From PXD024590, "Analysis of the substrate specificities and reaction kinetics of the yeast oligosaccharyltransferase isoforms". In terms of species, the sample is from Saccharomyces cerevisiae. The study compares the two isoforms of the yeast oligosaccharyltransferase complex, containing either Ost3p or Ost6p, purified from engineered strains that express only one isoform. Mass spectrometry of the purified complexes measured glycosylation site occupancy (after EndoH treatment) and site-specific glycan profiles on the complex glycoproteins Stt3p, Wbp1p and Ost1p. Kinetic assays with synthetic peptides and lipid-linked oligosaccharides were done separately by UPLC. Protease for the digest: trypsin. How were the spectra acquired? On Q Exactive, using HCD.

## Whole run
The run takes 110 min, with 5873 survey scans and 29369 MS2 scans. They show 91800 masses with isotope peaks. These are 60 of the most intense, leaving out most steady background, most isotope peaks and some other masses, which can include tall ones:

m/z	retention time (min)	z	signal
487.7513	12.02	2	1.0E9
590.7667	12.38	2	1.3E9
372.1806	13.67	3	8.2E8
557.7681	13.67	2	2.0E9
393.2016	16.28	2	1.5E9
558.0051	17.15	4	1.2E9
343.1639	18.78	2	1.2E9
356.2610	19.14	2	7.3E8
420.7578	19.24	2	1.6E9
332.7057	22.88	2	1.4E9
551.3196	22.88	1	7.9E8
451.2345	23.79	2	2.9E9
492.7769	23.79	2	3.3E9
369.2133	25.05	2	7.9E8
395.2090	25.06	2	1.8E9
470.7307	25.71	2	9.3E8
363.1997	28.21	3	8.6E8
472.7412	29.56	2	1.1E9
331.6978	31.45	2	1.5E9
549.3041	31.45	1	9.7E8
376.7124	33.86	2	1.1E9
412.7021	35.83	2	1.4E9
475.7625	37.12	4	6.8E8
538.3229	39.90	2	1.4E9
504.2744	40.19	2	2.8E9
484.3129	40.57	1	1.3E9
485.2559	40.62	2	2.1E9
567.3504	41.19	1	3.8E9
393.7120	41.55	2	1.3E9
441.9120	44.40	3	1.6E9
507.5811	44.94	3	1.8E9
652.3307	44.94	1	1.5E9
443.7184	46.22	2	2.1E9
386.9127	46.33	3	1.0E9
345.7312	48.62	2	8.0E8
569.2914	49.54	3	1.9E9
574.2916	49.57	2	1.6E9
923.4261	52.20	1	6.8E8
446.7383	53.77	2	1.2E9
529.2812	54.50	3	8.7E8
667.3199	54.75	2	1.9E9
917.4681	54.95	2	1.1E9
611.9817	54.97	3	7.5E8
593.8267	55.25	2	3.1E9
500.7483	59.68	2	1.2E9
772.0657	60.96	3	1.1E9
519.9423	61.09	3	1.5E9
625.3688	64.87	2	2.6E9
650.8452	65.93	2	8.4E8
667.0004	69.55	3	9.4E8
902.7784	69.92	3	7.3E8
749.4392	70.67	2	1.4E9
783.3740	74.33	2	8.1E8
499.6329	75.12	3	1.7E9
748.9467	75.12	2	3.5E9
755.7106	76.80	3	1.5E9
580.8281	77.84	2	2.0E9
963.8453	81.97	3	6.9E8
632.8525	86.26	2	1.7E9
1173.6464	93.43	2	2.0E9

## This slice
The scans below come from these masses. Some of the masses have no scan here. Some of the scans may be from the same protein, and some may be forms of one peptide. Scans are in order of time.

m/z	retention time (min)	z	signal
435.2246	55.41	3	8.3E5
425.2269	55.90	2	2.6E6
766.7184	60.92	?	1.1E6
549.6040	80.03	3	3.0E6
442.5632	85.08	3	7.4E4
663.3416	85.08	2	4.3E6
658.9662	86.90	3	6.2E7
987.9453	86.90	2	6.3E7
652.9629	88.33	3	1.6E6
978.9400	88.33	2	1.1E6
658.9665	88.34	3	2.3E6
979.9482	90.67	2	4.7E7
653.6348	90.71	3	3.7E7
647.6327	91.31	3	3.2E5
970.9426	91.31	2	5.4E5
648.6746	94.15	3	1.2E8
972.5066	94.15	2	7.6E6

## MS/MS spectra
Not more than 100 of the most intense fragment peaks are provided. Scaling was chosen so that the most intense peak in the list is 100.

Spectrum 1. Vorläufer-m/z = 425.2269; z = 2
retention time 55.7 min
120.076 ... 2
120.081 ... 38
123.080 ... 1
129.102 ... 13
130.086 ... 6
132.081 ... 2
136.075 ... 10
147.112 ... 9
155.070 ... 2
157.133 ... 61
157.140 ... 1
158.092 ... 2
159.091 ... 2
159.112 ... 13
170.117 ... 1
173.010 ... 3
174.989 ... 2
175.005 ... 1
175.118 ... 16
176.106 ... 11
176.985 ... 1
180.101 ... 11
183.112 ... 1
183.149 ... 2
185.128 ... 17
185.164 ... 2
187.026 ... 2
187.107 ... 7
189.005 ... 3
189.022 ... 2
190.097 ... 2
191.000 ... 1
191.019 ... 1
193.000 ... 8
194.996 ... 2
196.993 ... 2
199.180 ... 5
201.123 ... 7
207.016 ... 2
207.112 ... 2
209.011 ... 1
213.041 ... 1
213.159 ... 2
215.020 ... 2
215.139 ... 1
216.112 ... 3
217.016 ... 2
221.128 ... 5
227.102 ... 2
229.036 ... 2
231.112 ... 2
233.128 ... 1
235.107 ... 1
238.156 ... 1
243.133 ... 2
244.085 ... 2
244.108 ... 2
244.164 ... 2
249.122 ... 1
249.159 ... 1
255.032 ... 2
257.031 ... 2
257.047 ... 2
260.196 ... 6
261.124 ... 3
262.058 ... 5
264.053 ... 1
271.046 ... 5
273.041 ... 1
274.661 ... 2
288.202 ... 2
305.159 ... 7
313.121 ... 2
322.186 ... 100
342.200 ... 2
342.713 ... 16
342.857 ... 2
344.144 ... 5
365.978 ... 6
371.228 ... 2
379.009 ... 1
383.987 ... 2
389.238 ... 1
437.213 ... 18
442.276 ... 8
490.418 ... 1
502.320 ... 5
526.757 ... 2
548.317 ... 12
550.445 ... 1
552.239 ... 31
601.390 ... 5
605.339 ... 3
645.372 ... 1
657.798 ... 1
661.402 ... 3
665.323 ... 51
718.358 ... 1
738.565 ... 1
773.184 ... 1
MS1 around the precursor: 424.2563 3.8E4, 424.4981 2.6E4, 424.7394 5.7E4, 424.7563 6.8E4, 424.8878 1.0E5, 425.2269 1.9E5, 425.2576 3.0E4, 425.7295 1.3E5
Matched peaks: y2 = 322.186, a2 = 157.133, y5 = 665.323, imm. F = 120.081, y4 = 552.239, y3 = 437.213, b2 = 185.128, y1 = 175.118, y2-NH3 = 305.159, internal IDD = 344.144, internal LID = 342.200, y1-NH3 = 158.092
Interpretation: ALIDDFR 0.98
Protein: Dolichyl-diphosphooligosaccharide--protein glycosyltransferase subunit STT3 (STT3, P39007)

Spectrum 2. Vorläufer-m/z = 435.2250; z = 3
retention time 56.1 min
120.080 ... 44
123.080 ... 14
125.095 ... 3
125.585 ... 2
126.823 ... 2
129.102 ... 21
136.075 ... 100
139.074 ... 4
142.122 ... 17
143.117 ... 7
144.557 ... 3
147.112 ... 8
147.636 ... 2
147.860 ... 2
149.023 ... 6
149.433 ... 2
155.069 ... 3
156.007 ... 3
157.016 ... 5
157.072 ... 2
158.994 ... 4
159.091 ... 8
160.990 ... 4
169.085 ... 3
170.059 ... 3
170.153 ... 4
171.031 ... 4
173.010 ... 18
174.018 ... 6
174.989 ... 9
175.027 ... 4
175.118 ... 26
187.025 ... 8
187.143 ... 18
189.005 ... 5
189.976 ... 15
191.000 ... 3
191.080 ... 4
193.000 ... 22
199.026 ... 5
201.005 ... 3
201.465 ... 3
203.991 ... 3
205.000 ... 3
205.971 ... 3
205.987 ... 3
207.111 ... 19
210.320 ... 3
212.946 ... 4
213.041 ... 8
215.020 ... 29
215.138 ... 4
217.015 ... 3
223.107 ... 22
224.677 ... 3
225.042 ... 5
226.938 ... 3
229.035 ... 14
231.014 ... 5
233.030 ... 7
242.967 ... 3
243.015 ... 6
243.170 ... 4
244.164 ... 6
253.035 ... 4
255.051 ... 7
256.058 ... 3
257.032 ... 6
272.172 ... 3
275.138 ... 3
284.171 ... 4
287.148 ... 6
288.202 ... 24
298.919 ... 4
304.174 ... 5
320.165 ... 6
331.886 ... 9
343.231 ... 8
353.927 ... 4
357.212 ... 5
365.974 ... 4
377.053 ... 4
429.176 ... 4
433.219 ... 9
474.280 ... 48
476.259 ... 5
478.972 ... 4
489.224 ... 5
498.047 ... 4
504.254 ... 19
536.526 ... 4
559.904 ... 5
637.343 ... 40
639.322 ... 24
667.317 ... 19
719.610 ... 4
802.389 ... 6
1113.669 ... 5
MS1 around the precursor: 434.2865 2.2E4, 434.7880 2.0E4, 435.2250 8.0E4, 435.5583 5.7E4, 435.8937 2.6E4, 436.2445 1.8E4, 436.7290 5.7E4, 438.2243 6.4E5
Matched peaks: imm. Y = 136.075, y3 = 474.280, imm. F = 120.080, y4 = 637.343, y1 = 175.118, a5 = 639.322, y2 = 288.202, b5 = 667.317, b4 = 504.254, b3 = 433.219, imm. W = 159.091, b2-NH3 = 287.148, b2 = 304.174, a4 = 476.259
Interpretation: FREAYYWLR 0.99
Protein: Dolichyl-diphosphooligosaccharide--protein glycosyltransferase subunit STT3 (STT3, P39007)

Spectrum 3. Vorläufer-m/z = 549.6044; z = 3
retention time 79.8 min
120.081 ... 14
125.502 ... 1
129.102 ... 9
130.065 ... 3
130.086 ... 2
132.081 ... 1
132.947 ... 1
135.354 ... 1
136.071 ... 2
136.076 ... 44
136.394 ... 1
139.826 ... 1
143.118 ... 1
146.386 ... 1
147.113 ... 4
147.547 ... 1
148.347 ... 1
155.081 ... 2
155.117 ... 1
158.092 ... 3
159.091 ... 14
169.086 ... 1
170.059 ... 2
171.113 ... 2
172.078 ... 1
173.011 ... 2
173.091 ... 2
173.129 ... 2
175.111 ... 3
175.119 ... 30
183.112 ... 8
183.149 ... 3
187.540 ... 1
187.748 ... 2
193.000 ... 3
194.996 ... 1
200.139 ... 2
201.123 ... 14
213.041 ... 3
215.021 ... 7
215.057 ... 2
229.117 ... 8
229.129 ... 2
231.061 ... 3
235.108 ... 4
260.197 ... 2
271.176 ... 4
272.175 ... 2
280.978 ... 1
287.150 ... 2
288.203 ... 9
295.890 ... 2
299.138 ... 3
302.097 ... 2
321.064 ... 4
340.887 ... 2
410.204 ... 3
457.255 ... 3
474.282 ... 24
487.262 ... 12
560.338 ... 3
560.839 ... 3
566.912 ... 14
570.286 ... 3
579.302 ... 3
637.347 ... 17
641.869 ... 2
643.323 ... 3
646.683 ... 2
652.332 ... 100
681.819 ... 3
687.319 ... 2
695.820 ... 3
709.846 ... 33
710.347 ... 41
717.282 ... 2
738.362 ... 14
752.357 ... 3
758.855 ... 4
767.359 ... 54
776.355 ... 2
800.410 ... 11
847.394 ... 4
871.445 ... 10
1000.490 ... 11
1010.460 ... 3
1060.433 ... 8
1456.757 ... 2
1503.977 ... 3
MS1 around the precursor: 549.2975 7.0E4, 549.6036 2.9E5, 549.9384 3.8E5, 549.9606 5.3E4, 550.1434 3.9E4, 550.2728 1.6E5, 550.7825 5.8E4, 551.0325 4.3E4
Against scan 2, this peptide measures about 343.14 Da heavier. Shared peaks include that scan's y1, y2, y3 and y4. Shifted by that mass: that scan's b3 to 776.355 (b6 here), b4 to 847.394 (b7 here), b5 to 1010.460 (b8 here).
Matched peaks: y9++ = 652.332, y11++ = 767.359, imm. Y = 136.076, y10++ M+1 = 710.347, y10++ = 709.846, y1 = 175.119, y3 = 474.282, y4 = 637.347, imm. W = 159.091, imm. F = 120.081, a2 = 201.123, y5 = 800.410, y7 = 1000.490, y6 = 871.445, y2 = 288.203, b2 = 229.117, y2-NH3 = 271.176, b7 = 847.394, internal AY = 235.108, y1-NH3 = 158.092, y3-NH3 = 457.255, b8 = 1010.460, y8-NH3++ = 570.286, internal DD = 231.061, y9-H2O++ = 643.323, b6 = 776.355, y3-NH3++ = 229.129
Interpretation: IDDFREAYYWLR 0.99
Protein: Dolichyl-diphosphooligosaccharide--protein glycosyltransferase subunit STT3 (STT3, P39007)

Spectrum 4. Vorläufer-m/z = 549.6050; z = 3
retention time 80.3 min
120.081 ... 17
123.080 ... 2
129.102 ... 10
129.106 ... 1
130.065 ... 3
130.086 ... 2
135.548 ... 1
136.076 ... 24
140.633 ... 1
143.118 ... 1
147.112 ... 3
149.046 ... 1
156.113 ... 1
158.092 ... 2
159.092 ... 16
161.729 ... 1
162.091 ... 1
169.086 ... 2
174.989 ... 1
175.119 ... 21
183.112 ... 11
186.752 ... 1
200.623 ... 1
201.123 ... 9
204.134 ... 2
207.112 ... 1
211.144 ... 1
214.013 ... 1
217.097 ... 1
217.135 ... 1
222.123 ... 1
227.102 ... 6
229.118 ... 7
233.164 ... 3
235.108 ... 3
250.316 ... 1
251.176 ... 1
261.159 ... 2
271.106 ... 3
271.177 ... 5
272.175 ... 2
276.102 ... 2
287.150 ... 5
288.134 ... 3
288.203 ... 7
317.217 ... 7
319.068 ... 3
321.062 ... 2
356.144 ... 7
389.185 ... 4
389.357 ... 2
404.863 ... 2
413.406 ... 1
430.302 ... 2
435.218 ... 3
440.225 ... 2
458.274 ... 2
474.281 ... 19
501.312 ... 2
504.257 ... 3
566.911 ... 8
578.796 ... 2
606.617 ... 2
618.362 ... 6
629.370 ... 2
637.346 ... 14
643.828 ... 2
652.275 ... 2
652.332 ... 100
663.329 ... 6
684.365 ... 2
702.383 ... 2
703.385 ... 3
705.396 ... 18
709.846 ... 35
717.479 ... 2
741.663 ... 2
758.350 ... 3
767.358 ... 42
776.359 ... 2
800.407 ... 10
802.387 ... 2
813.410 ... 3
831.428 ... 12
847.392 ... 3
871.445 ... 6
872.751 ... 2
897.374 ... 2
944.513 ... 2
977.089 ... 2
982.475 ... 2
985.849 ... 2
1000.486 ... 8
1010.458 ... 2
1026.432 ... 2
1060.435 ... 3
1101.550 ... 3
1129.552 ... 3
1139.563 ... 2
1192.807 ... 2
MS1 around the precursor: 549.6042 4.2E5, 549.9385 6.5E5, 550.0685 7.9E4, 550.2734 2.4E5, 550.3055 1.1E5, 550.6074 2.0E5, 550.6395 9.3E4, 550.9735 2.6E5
Same precursor as scan 3. Shared peaks include that scan's y3, y4, y5, y6, y7, y9++, y10++ and y11++.
Matched peaks: y9++ = 652.332, y11++ = 767.358, y10++ = 709.846, imm. Y = 136.076, y1 = 175.119, y3 = 474.281, imm. F = 120.081, imm. W = 159.092, y4 = 637.346, y5 = 800.407, a2 = 201.123, y7 = 1000.486, y2 = 288.203, b2 = 229.118, y6 = 871.445, y2-NH3 = 271.177, b7 = 847.392, b6-H2O = 758.350, internal AY = 235.108, internal FREA = 504.257, y8-NH3 = 1139.563, y8++ = 578.796, b6 = 776.359, y1-NH3 = 158.092, y7-H2O = 982.475, b8 = 1010.458, internal AY-CO = 207.112
Interpretation: IDDFREAYYWLR 0.99
Protein: Dolichyl-diphosphooligosaccharide--protein glycosyltransferase subunit STT3 (STT3, P39007)

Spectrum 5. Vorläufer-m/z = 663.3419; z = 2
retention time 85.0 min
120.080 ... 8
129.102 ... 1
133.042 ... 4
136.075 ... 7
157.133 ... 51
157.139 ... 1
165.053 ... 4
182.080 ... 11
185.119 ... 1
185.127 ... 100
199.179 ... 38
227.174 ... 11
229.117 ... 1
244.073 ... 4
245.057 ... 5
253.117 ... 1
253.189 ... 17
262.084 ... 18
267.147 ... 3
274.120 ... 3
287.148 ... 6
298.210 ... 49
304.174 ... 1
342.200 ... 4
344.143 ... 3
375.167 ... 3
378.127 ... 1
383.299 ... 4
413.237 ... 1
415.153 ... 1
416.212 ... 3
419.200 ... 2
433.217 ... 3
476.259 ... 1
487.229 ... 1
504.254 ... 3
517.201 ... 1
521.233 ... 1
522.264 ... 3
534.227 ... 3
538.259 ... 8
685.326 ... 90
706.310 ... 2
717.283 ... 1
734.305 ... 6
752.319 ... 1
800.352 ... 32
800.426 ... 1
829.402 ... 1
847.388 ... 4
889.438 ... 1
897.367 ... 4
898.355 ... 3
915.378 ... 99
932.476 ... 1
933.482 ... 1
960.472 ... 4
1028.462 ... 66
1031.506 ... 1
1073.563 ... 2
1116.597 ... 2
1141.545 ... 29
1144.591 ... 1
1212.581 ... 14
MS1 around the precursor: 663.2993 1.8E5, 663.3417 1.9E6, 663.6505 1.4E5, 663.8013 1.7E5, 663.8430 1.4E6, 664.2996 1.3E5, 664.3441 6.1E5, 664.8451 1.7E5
Matched peaks: b2 = 185.127, y7 = 915.378, y5 = 685.326, y8 = 1028.462, a2 = 157.133, b3 = 298.210, internal LI-CO = 199.179, y6 = 800.352, y9 = 1141.545, y10 = 1212.581, y1 = 182.080, internal LI = 227.174, imm. F = 120.080, y4 = 538.259, imm. Y = 136.075, internal LID = 342.200, y7-H2O = 897.367, internal DDFR = 534.227, internal IDD = 344.143, internal FREA = 504.254, y7-NH3 = 898.355, internal FRE = 433.217, a10 = 1116.597, b9 = 1073.563, internal DFR = 419.200, internal FR = 304.174, y4-NH3 = 521.233, b10 = 1144.591, internal ID = 229.117, internal ALID = 413.237, internal DDF = 378.127, y2 = 253.117
Interpretation: LALIDDFREAY 0.99
Protein: Dolichyl-diphosphooligosaccharide--protein glycosyltransferase subunit STT3 (STT3, P39007)

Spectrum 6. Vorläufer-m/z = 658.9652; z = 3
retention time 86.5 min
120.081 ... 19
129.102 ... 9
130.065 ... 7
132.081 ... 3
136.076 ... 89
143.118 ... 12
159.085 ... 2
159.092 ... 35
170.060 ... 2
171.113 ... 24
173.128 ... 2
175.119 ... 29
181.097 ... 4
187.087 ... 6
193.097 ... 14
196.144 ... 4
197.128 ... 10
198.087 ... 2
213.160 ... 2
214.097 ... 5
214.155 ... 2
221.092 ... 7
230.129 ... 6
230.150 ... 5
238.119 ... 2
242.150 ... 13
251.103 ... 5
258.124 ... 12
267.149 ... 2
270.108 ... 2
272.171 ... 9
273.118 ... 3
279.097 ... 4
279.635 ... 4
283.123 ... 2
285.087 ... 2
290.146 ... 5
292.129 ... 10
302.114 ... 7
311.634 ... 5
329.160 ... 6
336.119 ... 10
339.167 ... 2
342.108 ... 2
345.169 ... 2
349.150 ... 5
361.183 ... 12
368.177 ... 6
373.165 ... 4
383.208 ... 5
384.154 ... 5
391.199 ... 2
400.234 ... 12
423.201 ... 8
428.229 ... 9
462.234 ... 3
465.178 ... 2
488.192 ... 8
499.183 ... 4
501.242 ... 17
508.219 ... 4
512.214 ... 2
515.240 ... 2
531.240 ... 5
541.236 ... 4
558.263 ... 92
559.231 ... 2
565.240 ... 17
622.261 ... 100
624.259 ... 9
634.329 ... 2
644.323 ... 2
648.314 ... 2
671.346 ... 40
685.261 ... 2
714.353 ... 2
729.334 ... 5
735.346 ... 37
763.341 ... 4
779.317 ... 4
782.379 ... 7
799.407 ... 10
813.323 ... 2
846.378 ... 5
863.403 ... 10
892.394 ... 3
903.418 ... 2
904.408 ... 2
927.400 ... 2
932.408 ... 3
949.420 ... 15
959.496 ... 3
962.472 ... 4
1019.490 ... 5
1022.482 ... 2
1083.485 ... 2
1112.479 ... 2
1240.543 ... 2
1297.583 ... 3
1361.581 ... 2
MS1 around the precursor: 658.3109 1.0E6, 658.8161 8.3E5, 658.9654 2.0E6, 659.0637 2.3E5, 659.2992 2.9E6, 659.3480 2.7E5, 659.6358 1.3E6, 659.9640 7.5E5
Matched peaks: y6 = 622.261, y6-CH4SO = 558.263, imm. Y = 136.076, y7-CH4SO = 671.346, y7 = 735.346, imm. W = 159.092, y1 = 175.119, b2 = 171.113, y5 = 565.240, y5-CH4SO = 501.242, b8 = 949.420, internal YG-CO = 193.097, b3 = 242.150, internal AW = 258.124, y3 = 361.183, a4 = 400.234, a2 = 143.118, internal YQ = 292.129, y8-CH4SO = 799.407, internal DYG = 336.119, y8 = 863.403, b4 = 428.229, internal WWD = 488.192, y8-H2O++ = 423.201, internal YG = 221.092, internal WD = 302.114, y7++ = 368.177, internal AW-CO = 230.129, internal AAW = 329.160, internal YGY = 384.154, y8-NH3 = 846.378, internal GYQ = 349.150, y6++ = 311.634, internal DY-CO = 251.103, y10-CH4SO = 1019.490, b6 = 729.334, y2 = 290.146, y4 = 508.219, y3++ = 181.097, y9-CH4SO = 962.472, internal DYGY = 499.183, y6-CH4SO++ = 279.635, internal DY = 279.097, internal WW = 373.165, internal GYQI = 462.234, b7 = 892.394, y12-CH4SO = 1297.583, y2-NH3 = 273.118, internal AAWW = 515.240, internal YGYQ = 512.214, y10 = 1083.485, a3 = 214.155, b9 = 1112.479, b10 = 1240.543, internal AWWD = 559.231, y5++ = 283.123, internal WW-CO = 345.169, y12 = 1361.581, internal WDY = 465.178
Interpretation: VAAWWDYGYQIGGM[Oxidation]ADR 0.99
Protein: Dolichyl-diphosphooligosaccharide--protein glycosyltransferase subunit STT3 (STT3, P39007)

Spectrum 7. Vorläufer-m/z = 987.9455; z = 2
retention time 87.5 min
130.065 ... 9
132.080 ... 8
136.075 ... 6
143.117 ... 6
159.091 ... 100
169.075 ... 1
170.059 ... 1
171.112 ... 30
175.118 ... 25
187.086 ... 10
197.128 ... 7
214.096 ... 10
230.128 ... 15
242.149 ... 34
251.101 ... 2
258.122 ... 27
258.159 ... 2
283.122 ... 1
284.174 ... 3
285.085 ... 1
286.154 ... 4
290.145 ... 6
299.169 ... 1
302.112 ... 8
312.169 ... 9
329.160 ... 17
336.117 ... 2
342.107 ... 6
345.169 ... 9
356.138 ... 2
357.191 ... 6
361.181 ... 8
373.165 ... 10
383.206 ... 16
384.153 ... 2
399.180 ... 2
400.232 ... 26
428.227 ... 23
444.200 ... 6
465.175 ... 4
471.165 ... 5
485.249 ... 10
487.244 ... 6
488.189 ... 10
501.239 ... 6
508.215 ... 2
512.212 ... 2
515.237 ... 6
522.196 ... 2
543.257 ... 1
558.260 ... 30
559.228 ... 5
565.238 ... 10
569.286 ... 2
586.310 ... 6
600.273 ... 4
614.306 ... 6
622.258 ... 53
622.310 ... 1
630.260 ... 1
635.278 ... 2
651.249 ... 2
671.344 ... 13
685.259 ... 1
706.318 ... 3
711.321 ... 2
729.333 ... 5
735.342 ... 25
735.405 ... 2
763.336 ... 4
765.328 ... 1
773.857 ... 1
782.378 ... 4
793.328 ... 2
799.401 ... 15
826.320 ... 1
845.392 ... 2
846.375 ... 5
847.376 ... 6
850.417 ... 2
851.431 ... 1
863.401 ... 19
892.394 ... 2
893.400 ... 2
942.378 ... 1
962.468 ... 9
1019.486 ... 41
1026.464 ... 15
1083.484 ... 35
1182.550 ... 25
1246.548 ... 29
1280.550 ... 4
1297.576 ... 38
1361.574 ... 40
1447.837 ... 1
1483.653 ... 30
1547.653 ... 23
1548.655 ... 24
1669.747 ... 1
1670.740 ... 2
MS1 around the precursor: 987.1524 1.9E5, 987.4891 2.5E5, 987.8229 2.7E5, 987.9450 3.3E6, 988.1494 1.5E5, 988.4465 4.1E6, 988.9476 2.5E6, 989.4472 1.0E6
Same neutral mass as scan 6, in a different charge state. The peaks in common include that scan's y3, y4, y5, y6, y7, y8, y10 and y12.
Matched peaks: imm. W = 159.091, y6 = 622.258, y10-CH4SO = 1019.486, y12 = 1361.574, y12-CH4SO = 1297.576, y10 = 1083.484, b3 = 242.149, b2 = 171.112, y6-CH4SO = 558.260, y13-CH4SO = 1483.653, y11 = 1246.548, internal AW = 258.122, a4 = 400.232, y1 = 175.118, y11-CH4SO = 1182.550, y7 = 735.342, y13 M+1 = 1548.655, b4 = 428.227, y13 = 1547.653, y8 = 863.401, internal AAW = 329.160, internal AW-CO = 230.128, y8-CH4SO = 799.401, y9 = 1026.464, y7-CH4SO = 671.344, y5 = 565.238, internal WWD = 488.189, internal WW = 373.165, y9-CH4SO = 962.468, internal WW-CO = 345.169, y3 = 361.181, internal WD = 302.112, b5 = 614.306, y2 = 290.145, a2 = 143.117, a5 = 586.310, internal AWW = 444.200, imm. Y = 136.075, internal AAWW = 515.237, y5-CH4SO = 501.239, b6 = 729.333, y8-NH3 = 846.375, internal AWWD = 559.228, internal WDY = 465.175, internal WDYG = 522.196, internal DYG = 336.117, internal YGY = 384.153, y4 = 508.215, b6-H2O = 711.321, internal WWDY = 651.249, internal YGYQ = 512.212, b7 = 892.394, y8-H2O = 845.392, internal QIG = 299.169, y13-H2O++ = 765.328
Interpretation: VAAWWDYGYQIGGM[Oxidation]ADR 0.99
Protein: Dolichyl-diphosphooligosaccharide--protein glycosyltransferase subunit STT3 (STT3, P39007)

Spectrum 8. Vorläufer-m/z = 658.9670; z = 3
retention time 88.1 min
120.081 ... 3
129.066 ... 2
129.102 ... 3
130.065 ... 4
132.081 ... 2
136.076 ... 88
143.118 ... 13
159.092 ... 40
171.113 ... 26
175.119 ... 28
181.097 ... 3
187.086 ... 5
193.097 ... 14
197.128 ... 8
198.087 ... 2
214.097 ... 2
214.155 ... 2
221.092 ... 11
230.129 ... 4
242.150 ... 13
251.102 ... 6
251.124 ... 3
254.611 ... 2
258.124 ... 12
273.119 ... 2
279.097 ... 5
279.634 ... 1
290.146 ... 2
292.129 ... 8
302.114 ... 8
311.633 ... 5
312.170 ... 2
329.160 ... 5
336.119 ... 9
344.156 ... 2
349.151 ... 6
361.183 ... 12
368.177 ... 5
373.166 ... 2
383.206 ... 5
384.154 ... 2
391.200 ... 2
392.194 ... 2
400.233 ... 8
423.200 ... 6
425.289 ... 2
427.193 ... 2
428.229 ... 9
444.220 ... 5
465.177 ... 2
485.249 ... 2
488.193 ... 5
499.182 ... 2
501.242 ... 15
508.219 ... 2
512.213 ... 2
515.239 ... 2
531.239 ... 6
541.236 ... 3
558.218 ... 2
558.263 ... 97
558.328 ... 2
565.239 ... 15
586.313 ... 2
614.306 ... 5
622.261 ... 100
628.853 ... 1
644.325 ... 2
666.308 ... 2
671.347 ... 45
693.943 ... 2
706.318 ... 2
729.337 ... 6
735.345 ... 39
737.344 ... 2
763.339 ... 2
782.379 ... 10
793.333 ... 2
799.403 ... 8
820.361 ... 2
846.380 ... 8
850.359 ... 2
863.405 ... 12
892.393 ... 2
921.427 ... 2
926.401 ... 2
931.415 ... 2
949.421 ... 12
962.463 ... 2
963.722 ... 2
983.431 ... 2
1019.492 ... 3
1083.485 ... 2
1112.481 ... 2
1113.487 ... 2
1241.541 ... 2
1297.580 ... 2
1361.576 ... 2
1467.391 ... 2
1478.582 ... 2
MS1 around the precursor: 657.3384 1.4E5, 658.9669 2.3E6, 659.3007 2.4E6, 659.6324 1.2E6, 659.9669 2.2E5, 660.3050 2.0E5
Same neutral mass as scan 7, in a different charge state. The peaks in common include that scan's y3, y4, y5, y6, y7, y8, y10 and y12.
Matched peaks: y6 = 622.261, y6-CH4SO = 558.263, imm. Y = 136.076, y7-CH4SO = 671.347, imm. W = 159.092, y7 = 735.345, y1 = 175.119, b2 = 171.113, y5-CH4SO = 501.242, y5 = 565.239, internal YG-CO = 193.097, b3 = 242.150, a2 = 143.118, b8 = 949.421, y3 = 361.183, internal AW = 258.124, y8 = 863.405, internal YG = 221.092, b4 = 428.229, internal DYG = 336.119, y8-CH4SO = 799.403, a4 = 400.233, internal YQ = 292.129, internal WD = 302.114, y8-NH3 = 846.380, internal GYQ = 349.151, b6 = 729.337, internal DY-CO = 251.102, y8-H2O++ = 423.200, internal DY = 279.097, internal WWD = 488.193, internal AAW = 329.160, y7++ = 368.177, b5 = 614.306, y6++ = 311.633, y4-CH4SO = 444.220, internal AW-CO = 230.129, y3++ = 181.097, y10-CH4SO = 1019.492, a3 = 214.155, internal YGY = 384.154, y3-NH3 = 344.156, y10 = 1083.485, internal DYGY = 499.182, internal AAWW = 515.239, y2-NH3 = 273.119, b7 = 892.393, y12-CH4SO = 1297.580, a8 = 921.427, y2 = 290.146, y4 = 508.219, internal YGYQ = 512.213, internal WDY = 465.177, y9-CH4SO = 962.463, b8-H2O = 931.415, internal WW = 373.166, y12 = 1361.576, b9 = 1112.481, a5 = 586.313, y4++ = 254.611, y6-CH4SO++ = 279.634
Interpretation: VAAWWDYGYQIGGM[Oxidation]ADR 0.99
Protein: Dolichyl-diphosphooligosaccharide--protein glycosyltransferase subunit STT3 (STT3, P39007)

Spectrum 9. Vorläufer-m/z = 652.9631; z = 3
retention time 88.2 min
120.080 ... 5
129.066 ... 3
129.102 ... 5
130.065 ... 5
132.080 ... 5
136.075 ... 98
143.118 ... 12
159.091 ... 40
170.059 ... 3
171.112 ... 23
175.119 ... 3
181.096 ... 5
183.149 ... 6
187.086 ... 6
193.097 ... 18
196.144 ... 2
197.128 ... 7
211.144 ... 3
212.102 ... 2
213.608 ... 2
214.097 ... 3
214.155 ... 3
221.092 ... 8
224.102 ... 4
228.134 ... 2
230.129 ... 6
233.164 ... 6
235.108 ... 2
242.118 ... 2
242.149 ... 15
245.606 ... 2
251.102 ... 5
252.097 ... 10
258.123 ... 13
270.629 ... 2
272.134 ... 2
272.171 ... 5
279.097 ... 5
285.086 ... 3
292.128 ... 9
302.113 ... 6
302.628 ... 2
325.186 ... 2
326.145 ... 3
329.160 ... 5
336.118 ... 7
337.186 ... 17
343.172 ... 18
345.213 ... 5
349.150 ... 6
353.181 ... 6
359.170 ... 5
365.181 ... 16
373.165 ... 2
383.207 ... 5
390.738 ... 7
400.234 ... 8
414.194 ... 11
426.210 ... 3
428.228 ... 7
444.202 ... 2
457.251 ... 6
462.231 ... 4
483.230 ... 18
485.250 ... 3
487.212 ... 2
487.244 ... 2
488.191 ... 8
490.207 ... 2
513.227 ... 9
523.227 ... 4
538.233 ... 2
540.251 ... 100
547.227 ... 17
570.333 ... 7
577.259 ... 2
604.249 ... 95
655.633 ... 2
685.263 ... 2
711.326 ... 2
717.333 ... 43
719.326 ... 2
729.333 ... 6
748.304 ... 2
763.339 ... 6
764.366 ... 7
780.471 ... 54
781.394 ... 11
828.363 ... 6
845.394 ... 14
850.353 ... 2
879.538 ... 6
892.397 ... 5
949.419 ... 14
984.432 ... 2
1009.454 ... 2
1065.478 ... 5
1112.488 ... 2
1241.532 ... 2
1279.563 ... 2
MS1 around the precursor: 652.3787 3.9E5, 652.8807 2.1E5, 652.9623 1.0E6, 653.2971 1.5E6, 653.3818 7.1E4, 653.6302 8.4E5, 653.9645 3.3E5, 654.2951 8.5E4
Against scan 6, this peptide measures about 18.01 Da lighter. Recurring here: that scan's b2, b3, b4, b6, b7, b8, b9 and y1. Shifted by that mass: that scan's y2 to 272.134, y3 to 343.172, y4 to 490.207, y5 to 547.227, y6 to 604.249.
Matched peaks: y6-CH4SO = 540.251, imm. Y = 136.075, y6 = 604.249, y7 = 717.333, imm. W = 159.091, b2 = 171.112, y5-CH4SO = 483.230, y3 = 343.172, internal YG-CO = 193.097, y5 = 547.227, b3 = 242.149, y8 = 845.394, b8 = 949.419, internal AW = 258.123, a2 = 143.118, y8-H2O++ = 414.194, y8-CH4SO = 781.394, internal YQ = 292.128, internal YG = 221.092, internal WWD = 488.191, a4 = 400.234, internal DYG = 336.118, b4 = 428.228, internal AW-CO = 230.129, y8-NH3 = 828.363, b6 = 729.333, internal WD = 302.113, internal GYQ = 349.150, y7++ = 359.170, y10 = 1065.478, internal DY-CO = 251.102, internal AAW = 329.160, b7 = 892.397, internal DY = 279.097, internal GYQI = 462.231, y1 = 175.119, y4-CH4SO = 426.210, y3-NH3 = 326.145, a3 = 214.155, internal WW = 373.165, y2 = 272.134, b9 = 1112.488, internal IGG = 228.134, y4-CH4SO++ = 213.608, y4++ = 245.606, b6-H2O = 711.326, internal AWW = 444.202, y6-CH4SO++ = 270.629, y12-CH4SO = 1279.563, y6++ = 302.628, y4 = 490.207
Interpretation: VAAWWDYGYQIGGM[Oxidation]AD[Dehydrated]R 0.90
Protein: Dolichyl-diphosphooligosaccharide--protein glycosyltransferase subunit STT3 (STT3, P39007)

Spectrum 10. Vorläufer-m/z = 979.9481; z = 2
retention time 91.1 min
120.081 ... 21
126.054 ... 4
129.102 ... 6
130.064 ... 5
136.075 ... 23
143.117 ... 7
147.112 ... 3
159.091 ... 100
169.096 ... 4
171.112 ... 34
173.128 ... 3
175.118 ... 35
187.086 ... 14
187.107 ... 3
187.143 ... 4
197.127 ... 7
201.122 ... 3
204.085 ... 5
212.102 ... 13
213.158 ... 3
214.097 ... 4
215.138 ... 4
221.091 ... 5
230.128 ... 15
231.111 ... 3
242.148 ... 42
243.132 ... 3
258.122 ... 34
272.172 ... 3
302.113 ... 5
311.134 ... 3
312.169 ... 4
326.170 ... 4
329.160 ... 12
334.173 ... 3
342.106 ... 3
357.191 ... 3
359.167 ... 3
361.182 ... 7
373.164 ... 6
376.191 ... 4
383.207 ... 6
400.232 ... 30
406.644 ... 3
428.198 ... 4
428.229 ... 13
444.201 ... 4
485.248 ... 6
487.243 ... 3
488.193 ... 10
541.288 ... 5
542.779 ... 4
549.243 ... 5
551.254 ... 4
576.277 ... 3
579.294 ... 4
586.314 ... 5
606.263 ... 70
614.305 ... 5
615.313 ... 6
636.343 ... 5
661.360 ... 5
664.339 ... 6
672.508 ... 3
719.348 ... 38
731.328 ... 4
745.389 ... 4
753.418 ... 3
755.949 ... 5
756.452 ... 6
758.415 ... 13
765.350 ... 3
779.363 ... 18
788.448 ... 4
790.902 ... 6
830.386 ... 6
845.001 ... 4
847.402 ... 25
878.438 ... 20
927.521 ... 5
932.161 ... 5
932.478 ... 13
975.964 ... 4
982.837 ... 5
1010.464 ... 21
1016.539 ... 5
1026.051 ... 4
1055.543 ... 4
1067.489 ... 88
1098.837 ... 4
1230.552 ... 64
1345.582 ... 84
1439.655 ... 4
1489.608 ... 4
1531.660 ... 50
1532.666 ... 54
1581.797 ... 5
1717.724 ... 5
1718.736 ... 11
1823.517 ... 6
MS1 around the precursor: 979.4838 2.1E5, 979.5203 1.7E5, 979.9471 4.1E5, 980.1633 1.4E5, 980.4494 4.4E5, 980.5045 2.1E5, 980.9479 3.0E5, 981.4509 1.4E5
Compared with scan 6, the neutral mass is about 15.99 Da lighter. Shared peaks include scan 6's b2, b3, b4, y1 and y3. Shifted by that mass: that scan's y5 to 549.243, y6 to 606.263, y7 to 719.348, y8 to 847.402, y10 to 1067.489.
Matched peaks: imm. W = 159.091, y10 = 1067.489, y12 = 1345.582, y6 = 606.263, y11 = 1230.552, y13 M+1 = 1532.666, y13 = 1531.660, b3 = 242.148, y7 = 719.348, y1 = 175.118, internal AW = 258.122, b2 = 171.112, a4 = 400.232, y8 = 847.402, imm. Y = 136.075, y9 = 1010.464, internal AW-CO = 230.128, b4 = 428.229, internal AAW = 329.160, internal WWD = 488.193, a2 = 143.117, y3 = 361.182, internal WW = 373.164, y8-NH3 = 830.386, a5 = 586.314, y14 = 1717.724, y5 = 549.243, internal WD = 302.113, internal YG = 221.091, b5 = 614.305, internal AWW = 444.201
Interpretation: VAAWWDYGYQIGGMADR 0.99
Protein: Dolichyl-diphosphooligosaccharide--protein glycosyltransferase subunit STT3 (STT3, P39007)

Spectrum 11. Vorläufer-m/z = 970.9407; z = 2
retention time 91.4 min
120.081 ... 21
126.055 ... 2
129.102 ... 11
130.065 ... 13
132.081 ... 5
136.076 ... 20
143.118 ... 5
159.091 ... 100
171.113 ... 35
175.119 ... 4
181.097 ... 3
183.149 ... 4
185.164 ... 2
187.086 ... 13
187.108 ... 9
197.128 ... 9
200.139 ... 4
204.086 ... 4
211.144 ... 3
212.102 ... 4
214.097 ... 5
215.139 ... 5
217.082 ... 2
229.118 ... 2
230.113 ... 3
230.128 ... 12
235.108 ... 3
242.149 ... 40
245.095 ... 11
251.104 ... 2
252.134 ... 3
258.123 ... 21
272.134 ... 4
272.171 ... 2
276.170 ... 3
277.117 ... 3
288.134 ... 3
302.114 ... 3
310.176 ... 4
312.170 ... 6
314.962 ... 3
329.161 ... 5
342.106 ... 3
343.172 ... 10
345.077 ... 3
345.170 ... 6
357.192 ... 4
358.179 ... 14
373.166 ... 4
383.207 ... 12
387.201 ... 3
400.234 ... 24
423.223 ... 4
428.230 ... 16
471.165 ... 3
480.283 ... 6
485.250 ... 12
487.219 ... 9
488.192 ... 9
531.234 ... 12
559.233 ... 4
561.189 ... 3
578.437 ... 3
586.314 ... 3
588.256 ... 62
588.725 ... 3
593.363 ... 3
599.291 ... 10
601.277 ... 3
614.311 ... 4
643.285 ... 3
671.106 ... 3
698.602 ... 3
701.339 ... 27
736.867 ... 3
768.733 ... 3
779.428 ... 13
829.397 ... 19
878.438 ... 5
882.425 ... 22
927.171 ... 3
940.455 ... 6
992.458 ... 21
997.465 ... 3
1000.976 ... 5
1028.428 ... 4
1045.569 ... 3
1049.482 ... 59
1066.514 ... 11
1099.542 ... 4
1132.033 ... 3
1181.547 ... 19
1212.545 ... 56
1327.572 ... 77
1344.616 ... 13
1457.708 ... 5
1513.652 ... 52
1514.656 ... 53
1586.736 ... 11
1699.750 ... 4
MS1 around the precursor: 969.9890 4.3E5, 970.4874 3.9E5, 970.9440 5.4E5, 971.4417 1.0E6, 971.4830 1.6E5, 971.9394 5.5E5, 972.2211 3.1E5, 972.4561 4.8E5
Compared with scan 9, this peptide measures about 16.00 Da lighter. Shared peaks include that scan's b2, b3, b4, y1, y2 and y3. Moved by the same mass: scan 9's y5 to 531.234, y6 to 588.256, y7 to 701.339, y8 to 829.397, y10 to 1049.482.
Matched peaks: imm. W = 159.091, y12 = 1327.572, y6 = 588.256, y10 = 1049.482, y11 = 1212.545, y13 M+1 = 1514.656, y13 = 1513.652, b3 = 242.149, b2 = 171.113, y7 = 701.339, a4 = 400.234, y9 = 992.458, internal AW = 258.123, imm. Y = 136.076, y8 = 829.397, b4 = 428.230, y5 = 531.234, internal AW-CO = 230.128, y3 = 343.172, internal WWD = 488.192, internal WW-CO = 345.170, internal AAW = 329.161, a2 = 143.118, y2 = 272.134, internal AWWD = 559.233, internal WW = 373.166, y1 = 175.119, b5 = 614.311, a5 = 586.314, internal WD = 302.114
Interpretation: VAAWWDYGYQIGGMAD[Dehydrated]R 0.90
Protein: Dolichyl-diphosphooligosaccharide--protein glycosyltransferase subunit STT3 (STT3, P39007)

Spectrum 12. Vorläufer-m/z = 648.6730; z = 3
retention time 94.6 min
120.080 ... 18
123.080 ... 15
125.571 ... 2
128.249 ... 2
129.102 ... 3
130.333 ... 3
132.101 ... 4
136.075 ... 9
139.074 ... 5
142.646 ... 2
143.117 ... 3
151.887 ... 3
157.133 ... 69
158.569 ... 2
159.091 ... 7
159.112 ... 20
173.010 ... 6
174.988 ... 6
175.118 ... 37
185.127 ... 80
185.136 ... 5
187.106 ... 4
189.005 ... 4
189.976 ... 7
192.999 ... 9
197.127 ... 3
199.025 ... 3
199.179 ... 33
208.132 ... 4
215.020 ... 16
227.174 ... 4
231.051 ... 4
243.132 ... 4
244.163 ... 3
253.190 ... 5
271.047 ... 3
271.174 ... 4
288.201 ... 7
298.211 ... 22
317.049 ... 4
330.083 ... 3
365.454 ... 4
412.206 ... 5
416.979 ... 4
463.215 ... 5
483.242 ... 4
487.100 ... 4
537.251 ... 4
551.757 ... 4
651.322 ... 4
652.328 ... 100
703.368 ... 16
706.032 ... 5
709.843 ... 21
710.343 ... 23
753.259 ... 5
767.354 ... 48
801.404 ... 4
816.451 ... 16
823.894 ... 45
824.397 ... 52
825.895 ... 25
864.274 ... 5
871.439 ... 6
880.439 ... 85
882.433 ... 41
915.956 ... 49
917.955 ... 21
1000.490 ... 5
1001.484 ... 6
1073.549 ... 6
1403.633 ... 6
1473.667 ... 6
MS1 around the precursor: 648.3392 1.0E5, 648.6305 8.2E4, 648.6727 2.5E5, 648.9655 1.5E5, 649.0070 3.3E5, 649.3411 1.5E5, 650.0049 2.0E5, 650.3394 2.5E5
Relative to scan 4, this peptide measures about 297.20 Da heavier. The peaks in common include that scan's y1, y2, y6, y7, y9++, y10++ and y11++. Moved by the same mass: scan 4's b6 to 1073.549 (b9 here).
Matched peaks: y9++ = 652.328, y13++ = 880.439, b2 = 185.127, a2 = 157.133, y12++ M+1 = 824.397, y14++ = 915.956, y11++ = 767.354, y12++ = 823.894, y1 = 175.118, internal LI-CO = 199.179, y10++ M+1 = 710.343, b3 = 298.211, y10++ = 709.843, imm. F = 120.080, imm. Y = 136.075, imm. W = 159.091, y2 = 288.201, b9 = 1073.549, y6 = 871.439, y7 M+1 = 1001.484, y7 = 1000.490, internal LI = 227.174, y2-NH3 = 271.174
Interpretation: LALIDDFREAYYWLR 0.99
Protein: Dolichyl-diphosphooligosaccharide--protein glycosyltransferase subunit STT3 (STT3, P39007)

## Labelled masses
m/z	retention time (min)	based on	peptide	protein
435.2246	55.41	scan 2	FREAYYWLR	STT3
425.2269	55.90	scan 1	ALIDDFR	STT3
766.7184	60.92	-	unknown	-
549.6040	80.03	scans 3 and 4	IDDFREAYYWLR	STT3
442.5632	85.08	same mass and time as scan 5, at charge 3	LALIDDFREAY	STT3
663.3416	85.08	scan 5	LALIDDFREAY	STT3
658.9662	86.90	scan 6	VAAWWDYGYQIGGM[Oxidation]ADR	STT3
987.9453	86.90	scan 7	VAAWWDYGYQIGGM[Oxidation]ADR	STT3
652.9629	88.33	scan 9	VAAWWDYGYQIGGM[Oxidation]AD[Dehydrated]R	STT3
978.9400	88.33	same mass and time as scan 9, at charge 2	VAAWWDYGYQIGGM[Oxidation]AD[Dehydrated]R	STT3
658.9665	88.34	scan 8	VAAWWDYGYQIGGM[Oxidation]ADR	STT3
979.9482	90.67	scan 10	VAAWWDYGYQIGGMADR	STT3
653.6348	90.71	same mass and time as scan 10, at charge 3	VAAWWDYGYQIGGMADR	STT3
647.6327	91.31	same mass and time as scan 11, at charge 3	VAAWWDYGYQIGGMAD[Dehydrated]R	STT3
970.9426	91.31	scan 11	VAAWWDYGYQIGGMAD[Dehydrated]R	STT3
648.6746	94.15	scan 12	LALIDDFREAYYWLR	STT3
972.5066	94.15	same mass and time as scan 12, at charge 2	LALIDDFREAYYWLR	STT3

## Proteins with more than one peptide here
- Scans 1, 2, 3, 4, 5, 6, 7, 8, 9, 10, 11 and 12: 6 peptides of Dolichyl-diphosphooligosaccharide--protein glycosyltransferase subunit STT3 (STT3, P39007). These scans cover residues 490-504 and 513-529 of its 718 residues.